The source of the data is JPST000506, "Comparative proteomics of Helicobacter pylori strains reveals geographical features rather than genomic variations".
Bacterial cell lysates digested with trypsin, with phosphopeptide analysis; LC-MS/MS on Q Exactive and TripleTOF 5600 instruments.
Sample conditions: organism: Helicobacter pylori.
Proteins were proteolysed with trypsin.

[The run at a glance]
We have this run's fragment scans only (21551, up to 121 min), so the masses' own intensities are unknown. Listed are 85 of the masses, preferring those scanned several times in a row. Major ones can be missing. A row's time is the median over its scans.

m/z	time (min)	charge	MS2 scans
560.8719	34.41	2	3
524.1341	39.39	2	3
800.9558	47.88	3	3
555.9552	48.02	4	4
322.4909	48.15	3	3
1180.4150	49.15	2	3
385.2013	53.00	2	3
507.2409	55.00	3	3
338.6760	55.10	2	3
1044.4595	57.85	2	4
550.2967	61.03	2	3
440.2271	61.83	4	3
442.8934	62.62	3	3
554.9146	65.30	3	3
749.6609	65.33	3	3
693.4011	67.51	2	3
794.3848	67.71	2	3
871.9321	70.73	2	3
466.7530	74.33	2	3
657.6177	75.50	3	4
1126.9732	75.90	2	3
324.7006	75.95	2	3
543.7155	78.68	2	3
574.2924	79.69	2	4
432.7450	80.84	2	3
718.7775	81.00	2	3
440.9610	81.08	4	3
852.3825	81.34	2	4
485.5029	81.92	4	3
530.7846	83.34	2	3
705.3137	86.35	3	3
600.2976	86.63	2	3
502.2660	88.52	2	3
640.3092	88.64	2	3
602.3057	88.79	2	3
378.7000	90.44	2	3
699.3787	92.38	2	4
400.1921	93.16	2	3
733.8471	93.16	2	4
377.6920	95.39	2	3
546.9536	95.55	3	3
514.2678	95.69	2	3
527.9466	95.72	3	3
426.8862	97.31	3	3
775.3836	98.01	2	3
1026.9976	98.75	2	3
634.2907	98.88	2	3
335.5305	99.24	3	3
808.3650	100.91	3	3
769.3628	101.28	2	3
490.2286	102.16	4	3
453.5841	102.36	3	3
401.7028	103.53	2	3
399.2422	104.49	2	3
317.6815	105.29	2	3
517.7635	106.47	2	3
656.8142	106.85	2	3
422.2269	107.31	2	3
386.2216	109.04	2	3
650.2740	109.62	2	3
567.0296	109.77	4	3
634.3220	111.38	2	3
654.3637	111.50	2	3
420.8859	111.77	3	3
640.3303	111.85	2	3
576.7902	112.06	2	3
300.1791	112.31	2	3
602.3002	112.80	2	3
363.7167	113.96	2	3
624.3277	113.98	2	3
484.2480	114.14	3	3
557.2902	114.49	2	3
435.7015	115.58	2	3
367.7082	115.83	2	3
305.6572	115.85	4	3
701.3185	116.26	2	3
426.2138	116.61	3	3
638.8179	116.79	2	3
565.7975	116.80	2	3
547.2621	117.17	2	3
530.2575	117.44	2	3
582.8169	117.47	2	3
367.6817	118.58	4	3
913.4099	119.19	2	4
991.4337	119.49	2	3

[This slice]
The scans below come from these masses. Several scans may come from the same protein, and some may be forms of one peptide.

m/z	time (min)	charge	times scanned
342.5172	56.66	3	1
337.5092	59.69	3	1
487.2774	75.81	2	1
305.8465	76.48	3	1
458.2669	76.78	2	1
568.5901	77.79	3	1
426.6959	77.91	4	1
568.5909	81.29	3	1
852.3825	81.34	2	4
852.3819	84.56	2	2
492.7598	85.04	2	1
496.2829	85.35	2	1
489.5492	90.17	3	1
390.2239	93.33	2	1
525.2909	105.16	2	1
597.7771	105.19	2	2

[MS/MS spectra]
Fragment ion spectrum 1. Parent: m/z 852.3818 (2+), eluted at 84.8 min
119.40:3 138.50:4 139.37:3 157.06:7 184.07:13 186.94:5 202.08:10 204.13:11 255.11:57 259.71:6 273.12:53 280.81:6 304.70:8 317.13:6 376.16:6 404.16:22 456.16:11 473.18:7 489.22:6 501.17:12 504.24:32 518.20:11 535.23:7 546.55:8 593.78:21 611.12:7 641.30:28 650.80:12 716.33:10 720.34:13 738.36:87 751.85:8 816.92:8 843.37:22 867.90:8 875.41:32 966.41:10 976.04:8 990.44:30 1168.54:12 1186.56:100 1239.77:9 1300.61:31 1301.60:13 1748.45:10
Interpretation: [Carbamidomethyl]-GSAMNPVDHPHGGGEGK (confidence 0.70)
Fragment annotation: 1186.56 y12, 738.36 y8, 255.11 b3-H2O, 273.12 b3, 875.41 y9, 504.24 y6, 1300.61 y13, 990.44 y10, 641.30 y7, 843.37 parent-H2O^2, 404.16 b4, 593.78 y12^2, 184.07 b2-H2O, 720.34 y8-H2O, 501.17 b5-NH3, 650.80 y13^2, 1168.54 y12-H2O, 204.13 y2, 518.20 b5, 202.08 b2, 966.41 b9, 716.33 y14^2, 751.85 y15^2, 376.16 a4

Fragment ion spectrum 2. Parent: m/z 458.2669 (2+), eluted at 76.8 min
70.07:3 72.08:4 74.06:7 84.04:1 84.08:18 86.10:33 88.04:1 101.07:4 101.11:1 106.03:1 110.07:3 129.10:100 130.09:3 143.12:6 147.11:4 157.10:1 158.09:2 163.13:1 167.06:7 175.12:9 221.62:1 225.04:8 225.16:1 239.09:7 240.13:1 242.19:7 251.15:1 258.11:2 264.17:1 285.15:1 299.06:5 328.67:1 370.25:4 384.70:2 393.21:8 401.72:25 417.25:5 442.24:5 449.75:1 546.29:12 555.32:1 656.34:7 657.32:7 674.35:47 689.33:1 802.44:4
Interpretation: IKQELER (confidence 0.90); LKQELER (confidence 0.10)
The I/L forms fit the peaks equally well.
Fragment annotation (first sequence): 674.35 y5, 86.10 immonium L/I, 401.72 y6^2, 84.08 immonium K-NH3, 546.29 y4, 175.12 y1, 393.21 y6-NH3^2, 242.19 b2, 657.32 y5-NH3, 656.34 y5-H2O, 417.25 y3, 802.44 y6, 370.25 b3, 101.07 immonium Q, 258.11 QE internal, 158.09 y1-NH3, 328.67 y5-H2O^2, 225.16 b2-NH3, 449.75 parent-NH3^2, 101.11 immonium K, 84.04 immonium E-H2O

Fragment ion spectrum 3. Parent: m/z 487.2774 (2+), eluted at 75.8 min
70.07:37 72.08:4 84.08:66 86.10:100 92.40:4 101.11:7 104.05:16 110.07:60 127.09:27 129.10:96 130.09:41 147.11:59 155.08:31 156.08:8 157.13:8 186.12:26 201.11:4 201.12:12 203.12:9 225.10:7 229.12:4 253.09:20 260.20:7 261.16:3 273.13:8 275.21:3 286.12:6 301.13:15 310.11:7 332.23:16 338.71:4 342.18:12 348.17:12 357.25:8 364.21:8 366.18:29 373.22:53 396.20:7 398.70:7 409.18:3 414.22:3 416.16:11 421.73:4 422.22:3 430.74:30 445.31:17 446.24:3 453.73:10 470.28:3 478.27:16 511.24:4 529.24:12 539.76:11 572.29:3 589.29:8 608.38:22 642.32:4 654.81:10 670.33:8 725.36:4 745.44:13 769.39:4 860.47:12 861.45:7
Interpretation: IDHYLGKK (confidence 0.99)
Fragment annotation: 86.10 immonium L/I, 129.10 y1-H2O, 84.08 immonium K-NH3, 110.07 immonium H, 147.11 y1, 373.22 y6^2, 130.09 y1-NH3, 430.74 y7^2, 366.18 b3, 186.12 GK internal, 608.38 y5, 253.09 DH internal, 445.31 y4, 332.23 y3, 478.27 parent-H2O^2, 301.13 HY internal, 745.44 y6, 348.17 b3-H2O, 529.24 b4, 201.12 a2, 860.47 y7, 416.16 DHY internal, 273.13 HY-CO internal, 225.10 DH-CO internal, 101.11 immonium K, 642.32 b5, 511.24 b4-H2O, 421.73 y7-H2O^2, 229.12 b2, 414.22 HYL internal, 275.21 y2, 422.22 y7-NH3^2

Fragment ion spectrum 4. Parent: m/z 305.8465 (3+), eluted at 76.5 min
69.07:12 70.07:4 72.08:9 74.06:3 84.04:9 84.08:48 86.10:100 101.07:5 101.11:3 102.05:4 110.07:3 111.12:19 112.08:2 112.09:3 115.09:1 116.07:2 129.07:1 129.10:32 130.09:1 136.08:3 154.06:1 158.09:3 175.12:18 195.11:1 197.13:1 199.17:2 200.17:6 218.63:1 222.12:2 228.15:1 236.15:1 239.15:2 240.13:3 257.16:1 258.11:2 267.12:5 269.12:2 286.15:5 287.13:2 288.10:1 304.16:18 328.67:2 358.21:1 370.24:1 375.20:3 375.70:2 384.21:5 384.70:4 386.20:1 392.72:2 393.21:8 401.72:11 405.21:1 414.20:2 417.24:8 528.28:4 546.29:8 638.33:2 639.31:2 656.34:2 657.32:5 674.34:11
The same neutral mass as scan 2, in a different charge state and at about the same time. Shared peaks include that scan's b3, y1, y3, y4, y5 and y6^2.
Interpretation: IKQELER (confidence 0.90); LKQELER (confidence 0.10)
The I/L forms fit the peaks equally well.
Fragment annotation (first sequence): 86.10 immonium L/I, 84.08 immonium K-NH3, 175.12 y1, 304.16 y2, 674.34 y5, 401.72 y6^2, 84.04 immonium E-H2O, 417.24 y3, 393.21 y6-NH3^2, 546.29 y4, 286.15 y2-H2O, 657.32 y5-NH3, 101.07 immonium Q, 102.05 immonium E, 528.28 y4-H2O, 158.09 y1-NH3, 101.11 immonium K, 112.09 immonium R-NH3, 328.67 y5-H2O^2, 656.34 y5-H2O, 287.13 y2-NH3, 258.11 QE internal, 392.72 y6-H2O^2, 257.16 KQ internal, 370.24 b3, 386.20 KQE internal

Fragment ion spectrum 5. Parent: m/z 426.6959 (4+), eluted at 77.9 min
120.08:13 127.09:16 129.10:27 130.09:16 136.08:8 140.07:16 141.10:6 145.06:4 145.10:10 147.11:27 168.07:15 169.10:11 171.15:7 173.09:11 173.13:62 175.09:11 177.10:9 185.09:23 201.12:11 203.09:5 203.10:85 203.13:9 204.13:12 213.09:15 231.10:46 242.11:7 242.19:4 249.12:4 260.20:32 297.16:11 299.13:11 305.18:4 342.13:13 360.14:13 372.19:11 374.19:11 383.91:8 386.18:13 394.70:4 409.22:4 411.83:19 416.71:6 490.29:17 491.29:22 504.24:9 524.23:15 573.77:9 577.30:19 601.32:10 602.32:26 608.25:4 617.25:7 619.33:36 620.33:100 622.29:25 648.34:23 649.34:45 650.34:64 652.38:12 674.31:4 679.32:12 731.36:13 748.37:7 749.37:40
Interpretation: GSAMNPVDHPH[Carbamidomethyl]GGGEGK (confidence 0.15); GSAMNPVDH[Carbamidomethyl]PHGGGEGK (confidence 0.10); GSAMNPVDHPHGGGE[Carbamidomethyl]GK (confidence 0.05)
Localization is not certain.
Fragment annotation (first sequence): 129.10 y1-H2O, 147.11 y1, 622.29 y12^2, 130.09 y1-NH3, 524.23 y10^2, 204.13 y2, 679.32 y13^2, 372.19 y4-H2O, 573.77 y11^2, 504.24 y6, 145.06 b2

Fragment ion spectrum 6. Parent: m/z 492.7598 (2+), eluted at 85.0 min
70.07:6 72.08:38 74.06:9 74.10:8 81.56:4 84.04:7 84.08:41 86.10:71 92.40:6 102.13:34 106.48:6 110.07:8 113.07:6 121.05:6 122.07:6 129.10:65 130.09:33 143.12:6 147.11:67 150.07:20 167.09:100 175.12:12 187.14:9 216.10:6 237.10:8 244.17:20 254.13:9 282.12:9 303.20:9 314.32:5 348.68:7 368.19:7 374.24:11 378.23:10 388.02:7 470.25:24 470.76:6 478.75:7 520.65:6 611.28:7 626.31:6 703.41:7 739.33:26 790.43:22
Interpretation: H[Carbamidomethyl]SSIEAGVK (confidence 0.45); [Carbamidomethyl]-HSSIEAGVK (confidence 0.40)
Localization is not certain.
Fragment annotation (first sequence): 167.09 a1, 86.10 immonium L/I, 147.11 y1, 129.10 y1-H2O, 84.08 immonium K-NH3, 72.08 immonium V, 130.09 y1-NH3, 739.33 b7, 790.43 y8, 374.24 y4, 282.12 b2, 254.13 a2, 303.20 y3, 110.07 immonium H, 703.41 y7, 84.04 immonium E-H2O, 611.28 b5

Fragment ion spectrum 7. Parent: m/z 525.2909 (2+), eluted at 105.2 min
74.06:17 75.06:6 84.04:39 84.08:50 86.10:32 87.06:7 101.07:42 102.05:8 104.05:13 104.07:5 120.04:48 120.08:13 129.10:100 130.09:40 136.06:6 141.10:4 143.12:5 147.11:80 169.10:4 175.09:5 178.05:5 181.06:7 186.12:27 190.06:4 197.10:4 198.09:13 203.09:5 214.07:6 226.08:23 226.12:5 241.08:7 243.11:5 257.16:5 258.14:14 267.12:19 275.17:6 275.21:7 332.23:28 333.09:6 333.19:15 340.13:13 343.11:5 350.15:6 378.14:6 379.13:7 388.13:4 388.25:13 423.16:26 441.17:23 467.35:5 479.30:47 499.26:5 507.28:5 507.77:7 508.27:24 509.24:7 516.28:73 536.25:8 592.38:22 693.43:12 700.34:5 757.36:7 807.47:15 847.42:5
Interpretation: QNNTLFGKK (confidence 0.99)
Fragment annotation: 129.10 y1-H2O, 147.11 y1, 516.28 parent-H2O^2, 84.08 immonium K-NH3, 479.30 y4, 101.07 a1, 130.09 y1-NH3, 84.04 immonium Q-NH3, 86.10 immonium L/I, 332.23 y3, 186.12 GK internal, 441.17 b4-NH3, 226.08 b2-NH3, 592.38 y5, 74.06 immonium T, 807.47 y7, 333.19 FGK internal, 120.08 immonium F, 340.13 b3-NH3, 693.43 y6, 275.21 y2, 757.36 b7-H2O, 87.06 immonium N, 700.34 b6-H2O, 243.11 b2

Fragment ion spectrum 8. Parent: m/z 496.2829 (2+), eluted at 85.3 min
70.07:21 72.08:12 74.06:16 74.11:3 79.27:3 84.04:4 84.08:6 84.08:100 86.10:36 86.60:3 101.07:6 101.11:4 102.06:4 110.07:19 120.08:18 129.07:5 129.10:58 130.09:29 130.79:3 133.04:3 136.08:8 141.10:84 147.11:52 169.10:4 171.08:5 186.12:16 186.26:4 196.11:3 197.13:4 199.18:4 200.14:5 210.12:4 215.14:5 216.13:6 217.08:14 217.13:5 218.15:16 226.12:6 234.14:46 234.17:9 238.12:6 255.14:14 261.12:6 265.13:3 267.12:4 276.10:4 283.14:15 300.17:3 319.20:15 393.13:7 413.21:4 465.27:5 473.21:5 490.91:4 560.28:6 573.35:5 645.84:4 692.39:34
Interpretation: [Carbamidomethyl]-KNPYITAK (confidence 0.65); K[Carbamidomethyl]NPYITAK (confidence 0.25)
Localization is not certain.
Fragment annotation (first sequence): 84.08 immonium K-NH3, 129.10 y1-H2O, 147.11 y1, 86.10 immonium L/I, 692.39 y6, 130.09 y1-NH3, 70.07 immonium P, 74.06 immonium T, 186.12 b1, 218.15 y2, 283.14 b2-NH3, 319.20 y3, 136.08 immonium Y, 560.28 b4, 200.14 y2-H2O, 101.11 immonium K, 300.17 b2

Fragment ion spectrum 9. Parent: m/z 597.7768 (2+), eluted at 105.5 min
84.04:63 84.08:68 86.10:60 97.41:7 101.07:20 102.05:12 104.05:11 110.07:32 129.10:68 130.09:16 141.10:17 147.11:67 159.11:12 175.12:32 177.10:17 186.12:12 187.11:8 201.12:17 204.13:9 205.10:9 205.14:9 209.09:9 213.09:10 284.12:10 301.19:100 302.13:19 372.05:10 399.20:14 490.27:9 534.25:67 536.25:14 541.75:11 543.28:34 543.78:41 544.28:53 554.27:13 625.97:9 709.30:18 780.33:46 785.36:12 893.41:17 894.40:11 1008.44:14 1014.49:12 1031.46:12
Interpretation: VSDLAYM[Oxidation]HDK (confidence 0.99)
Fragment annotation: 84.08 immonium K-NH3, 129.10 y1-H2O, 147.11 y1, 86.10 immonium L/I, 780.33 y6, 110.07 immonium H, 302.13 b3, 709.30 y5, 893.41 y7, 130.09 y1-NH3, 1008.44 y8, 399.20 y3, 159.11 a2, 104.05 immonium M, 284.12 b3-H2O, 187.11 b2

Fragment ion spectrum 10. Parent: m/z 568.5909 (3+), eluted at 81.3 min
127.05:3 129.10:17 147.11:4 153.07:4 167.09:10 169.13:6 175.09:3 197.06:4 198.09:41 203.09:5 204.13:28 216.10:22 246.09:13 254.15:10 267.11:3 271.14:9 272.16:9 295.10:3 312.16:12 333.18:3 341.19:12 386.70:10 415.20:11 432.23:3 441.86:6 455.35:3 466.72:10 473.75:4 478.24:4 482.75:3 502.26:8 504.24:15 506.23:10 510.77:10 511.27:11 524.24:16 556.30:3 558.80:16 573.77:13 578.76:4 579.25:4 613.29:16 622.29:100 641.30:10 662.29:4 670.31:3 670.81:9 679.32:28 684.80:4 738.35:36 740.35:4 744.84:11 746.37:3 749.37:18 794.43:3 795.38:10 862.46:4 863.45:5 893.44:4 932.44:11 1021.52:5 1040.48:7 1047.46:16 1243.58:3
Interpretation: GSAMNPVDH[Carbamidomethyl]PHGGGEGK (confidence 0.75)
Fragment annotation: 622.29 y12^2, 198.09 b3-H2O, 738.35 y8, 679.32 y13^2, 204.13 y2, 216.10 b3, 129.10 y1-H2O, 613.29 y12-H2O^2, 1047.46 y10, 524.24 y10^2, 504.24 y6, 573.77 y11^2, 246.09 MN internal, 312.16 PVD internal, 932.44 y9, 744.84 y14^2, 641.30 y7, 167.09 y3^2, 466.72 y9^2, 506.23 PVDH[Carbamidomethyl] internal, 670.81 y13-NH3^2, 203.09 AM internal, 147.11 y1, 740.35 PVDH[Carbamidomethyl]PH internal, 1243.58 y12, 670.31 y13-H2O^2, 333.18 y3, 175.09 AM-CO internal, 127.05 b2-H2O

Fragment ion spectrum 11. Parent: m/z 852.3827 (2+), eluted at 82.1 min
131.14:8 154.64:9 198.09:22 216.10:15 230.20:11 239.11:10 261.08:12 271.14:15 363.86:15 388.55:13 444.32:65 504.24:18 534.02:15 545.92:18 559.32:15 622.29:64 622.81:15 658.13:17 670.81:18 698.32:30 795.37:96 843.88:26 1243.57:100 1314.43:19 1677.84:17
Interpretation: GSAMNPVDHPH[Carbamidomethyl]GGGEGK (confidence 0.35)
Fragment annotation: 795.37 y8, 622.29 y12^2, 698.32 y7, 198.09 b3-H2O, 504.24 y6, 670.81 y13-NH3^2, 216.10 b3

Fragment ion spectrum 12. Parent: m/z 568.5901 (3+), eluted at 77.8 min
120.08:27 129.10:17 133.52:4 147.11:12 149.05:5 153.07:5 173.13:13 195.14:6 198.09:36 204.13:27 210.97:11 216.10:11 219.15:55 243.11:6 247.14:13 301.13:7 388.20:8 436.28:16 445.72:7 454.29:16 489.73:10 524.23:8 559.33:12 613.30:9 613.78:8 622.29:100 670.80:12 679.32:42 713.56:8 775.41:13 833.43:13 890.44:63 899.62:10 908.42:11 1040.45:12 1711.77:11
Interpretation: GSAMNPVDHPH[Carbamidomethyl]GGGEGK (confidence 0.15); GSAMNPVDH[Carbamidomethyl]PHGGGEGK (confidence 0.15)
Localization is not certain.
Fragment annotation (first sequence): 622.29 y12^2, 679.32 y13^2, 198.09 b3-H2O, 204.13 y2, 129.10 y1-H2O, 670.80 y13-NH3^2, 147.11 y1, 216.10 b3, 613.78 y12-NH3^2, 524.23 y10^2

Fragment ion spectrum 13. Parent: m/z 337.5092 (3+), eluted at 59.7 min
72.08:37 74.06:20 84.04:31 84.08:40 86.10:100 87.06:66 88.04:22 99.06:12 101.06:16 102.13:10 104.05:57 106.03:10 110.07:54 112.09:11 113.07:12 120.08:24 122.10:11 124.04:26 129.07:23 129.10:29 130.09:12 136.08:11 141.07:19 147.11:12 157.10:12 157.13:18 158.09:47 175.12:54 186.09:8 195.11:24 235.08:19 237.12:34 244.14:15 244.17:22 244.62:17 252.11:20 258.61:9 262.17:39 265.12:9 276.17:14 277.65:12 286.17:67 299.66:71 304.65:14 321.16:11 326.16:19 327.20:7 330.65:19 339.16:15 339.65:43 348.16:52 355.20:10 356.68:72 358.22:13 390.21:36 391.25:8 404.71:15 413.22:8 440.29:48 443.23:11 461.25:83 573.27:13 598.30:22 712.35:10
Interpretation: NALNHANTR (confidence 0.99)
Fragment annotation: 86.10 immonium L/I, 461.25 y4, 356.68 y6^2, 299.66 y5^2, 87.06 a1, 175.12 y1, 110.07 immonium H, 348.16 y6-NH3^2, 158.09 a2, 390.21 y3, 598.30 y5, 252.11 NH internal, 74.06 immonium T, 404.71 y7-NH3^2, 276.17 y2, 443.23 y4-H2O, 112.09 immonium R-NH3, 712.35 y6, 186.09 b2

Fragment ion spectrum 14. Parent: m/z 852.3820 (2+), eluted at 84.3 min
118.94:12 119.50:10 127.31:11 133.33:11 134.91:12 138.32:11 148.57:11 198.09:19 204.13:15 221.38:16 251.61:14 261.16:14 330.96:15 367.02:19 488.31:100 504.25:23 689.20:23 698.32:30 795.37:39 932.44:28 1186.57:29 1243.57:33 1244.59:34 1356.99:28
Interpretation: GSAMNPVDHPH[Carbamidomethyl]GGGEGK (confidence 0.15); GSAMNPVDHPHGGGEGK[Carbamidomethyl] (confidence 0.15); GSAMNPVDHPHGGGE[Carbamidomethyl]GK (confidence 0.05)
Localization is not certain.
Fragment annotation (first sequence): 795.37 y8, 698.32 y7, 932.44 y9, 198.09 b3-H2O, 204.13 y2

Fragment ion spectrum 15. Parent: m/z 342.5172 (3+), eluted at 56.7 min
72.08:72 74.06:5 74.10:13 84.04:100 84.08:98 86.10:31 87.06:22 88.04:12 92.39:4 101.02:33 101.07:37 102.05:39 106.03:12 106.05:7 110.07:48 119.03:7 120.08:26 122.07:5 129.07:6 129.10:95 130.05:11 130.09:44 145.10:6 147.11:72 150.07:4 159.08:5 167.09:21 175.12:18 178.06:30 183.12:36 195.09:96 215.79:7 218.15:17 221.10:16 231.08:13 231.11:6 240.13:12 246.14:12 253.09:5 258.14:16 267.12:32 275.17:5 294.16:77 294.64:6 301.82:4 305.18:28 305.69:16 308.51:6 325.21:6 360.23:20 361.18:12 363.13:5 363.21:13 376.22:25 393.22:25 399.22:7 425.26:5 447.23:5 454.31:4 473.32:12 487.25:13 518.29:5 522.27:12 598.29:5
Interpretation: GHVVEQASAK (confidence 0.99)
Fragment annotation: 84.04 immonium E-H2O, 84.08 immonium K-NH3, 195.09 b2, 129.10 y1-H2O, 294.16 b3, 72.08 immonium V, 147.11 y1, 110.07 immonium H, 130.09 y1-NH3, 102.05 immonium E, 101.07 immonium Q, 305.18 y3, 393.22 b4, 376.22 y4, 167.09 a2, 218.15 y2, 487.25 y5-NH3, 522.27 b5, 74.06 y1^2

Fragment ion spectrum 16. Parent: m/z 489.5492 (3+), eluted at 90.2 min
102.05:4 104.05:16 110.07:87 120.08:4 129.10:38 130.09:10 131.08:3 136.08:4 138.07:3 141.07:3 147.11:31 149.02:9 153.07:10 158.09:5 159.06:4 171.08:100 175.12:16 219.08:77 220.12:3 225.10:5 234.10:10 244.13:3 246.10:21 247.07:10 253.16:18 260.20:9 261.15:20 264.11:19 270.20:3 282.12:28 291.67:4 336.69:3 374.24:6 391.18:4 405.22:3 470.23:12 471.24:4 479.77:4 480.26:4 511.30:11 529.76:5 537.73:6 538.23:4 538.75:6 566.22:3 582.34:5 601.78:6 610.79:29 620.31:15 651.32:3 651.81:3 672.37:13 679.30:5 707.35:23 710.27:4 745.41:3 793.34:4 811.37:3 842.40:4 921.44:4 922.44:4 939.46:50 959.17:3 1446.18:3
Interpretation: DMGSHPSEDHLNK (confidence 0.99)
Fragment annotation: 110.07 immonium H, 219.08 a2, 939.46 y8, 129.10 y1-H2O, 147.11 y1, 610.79 y11^2, 282.12 GSH internal, 261.15 y2, 264.11 GSH-H2O internal, 104.05 immonium M, 470.23 y8^2, 511.30 y4, 130.09 y1-NH3, 247.07 b2, 538.75 y9^2, 601.78 y11-H2O^2, 374.24 y3, 529.76 y9-H2O^2, 679.30 PSEDHL internal, 225.10 SH internal, 922.44 y8-H2O M+1, 102.05 immonium E, 921.44 y8-H2O, 842.40 y7, 244.13 y2-NH3, 566.22 PSEDH internal, 131.08 y2^2

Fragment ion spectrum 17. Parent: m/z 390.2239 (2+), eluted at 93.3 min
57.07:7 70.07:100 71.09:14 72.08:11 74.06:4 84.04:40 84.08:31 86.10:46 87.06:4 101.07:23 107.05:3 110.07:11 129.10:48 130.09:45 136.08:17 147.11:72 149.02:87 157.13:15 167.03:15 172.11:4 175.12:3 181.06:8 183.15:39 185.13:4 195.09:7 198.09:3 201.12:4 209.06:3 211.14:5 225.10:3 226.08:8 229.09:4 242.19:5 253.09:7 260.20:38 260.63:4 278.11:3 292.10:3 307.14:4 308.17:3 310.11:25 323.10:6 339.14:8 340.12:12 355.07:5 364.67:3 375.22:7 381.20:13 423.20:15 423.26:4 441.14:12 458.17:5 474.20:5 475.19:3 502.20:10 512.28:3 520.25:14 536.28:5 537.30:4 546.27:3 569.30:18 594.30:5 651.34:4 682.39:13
Interpretation: PLGHDLK (confidence 0.99)
Fragment annotation: 70.07 immonium P, 147.11 y1, 129.10 y1-H2O, 86.10 immonium L/I, 130.09 y1-NH3, 183.15 a2, 260.20 y2, 84.08 immonium K-NH3, 310.11 GHD internal, 569.30 y5, 423.20 LGHD internal, 520.25 b5, 682.39 y6, 110.07 immonium H, 253.09 HD internal, 375.22 y3, 195.09 GH internal, 211.14 b2, 242.19 y2-H2O, 260.63 b5^2, 225.10 HD-CO internal, 512.28 y4, 308.17 b6-H2O^2

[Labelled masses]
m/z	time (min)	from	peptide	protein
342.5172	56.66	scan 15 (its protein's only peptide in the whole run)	GHVVEQASAK	ABC transporter ATP-binding protein (A0AAE7TS30) (rests on one peptide)
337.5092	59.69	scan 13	NALNHANTR	zwf
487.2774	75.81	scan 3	IDHYLGKK	zwf
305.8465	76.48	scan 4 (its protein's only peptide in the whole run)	IKQELER	prfB (rests on one peptide)
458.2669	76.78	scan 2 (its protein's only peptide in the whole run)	IKQELER	prfB (rests on one peptide)
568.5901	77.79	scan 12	GSAMNPVDHPH[Carbamidomethyl]GGGEGK (only a guess)	rplB, if the peptide is right
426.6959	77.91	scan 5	GSAMNPVDHPH[Carbamidomethyl]GGGEGK (only a guess)	rplB, if the peptide is right
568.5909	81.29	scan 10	GSAMNPVDH[Carbamidomethyl]PHGGGEGK (uncertain)	rplB, if the peptide is right
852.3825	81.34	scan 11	GSAMNPVDHPH[Carbamidomethyl]GGGEGK (only a guess)	rplB, if the peptide is right
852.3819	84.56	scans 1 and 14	[Carbamidomethyl]-GSAMNPVDHPHGGGEGK (uncertain)	rplB, if the peptide is right
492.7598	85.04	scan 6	H[Carbamidomethyl]SSIEAGVK (site uncertain)	Outer membrane protein (A0AB74KRL0)
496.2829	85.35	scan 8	[Carbamidomethyl]-KNPYITAK (site uncertain)	Outer membrane protein (A0AB74KRL0)
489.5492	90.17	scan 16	DMGSHPSEDHLNK	Methyltransferase (A0A0B2ESP6)
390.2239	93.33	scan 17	PLGHDLK	zwf
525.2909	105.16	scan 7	QNNTLFGKK	Methyltransferase (A0A0B2ESP6)
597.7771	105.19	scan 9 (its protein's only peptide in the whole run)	VSDLAYM[Oxidation]HDK	Lipoprotein (A0A7K1NZ19) (rests on one peptide)

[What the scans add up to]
- Scans 3, 13 and 17: 3 peptides of Glucose-6-phosphate 1-dehydrogenase (zwf, Q9ZKB2). These scans cover residues 122-130, 136-142 and 163-170 of its 425 residues.
- Scans 6 and 8: 2 peptides of Outer membrane protein (EGM89_02955, A0AB74KRL0). These scans cover residues 201-209 and 215-222 of its 242 residues.
- Scans 7 and 16: 2 peptides of Methyltransferase (B0X41_03935, A0A0B2ESP6). These scans cover residues 26-38 and 311-319 of its 404 residues.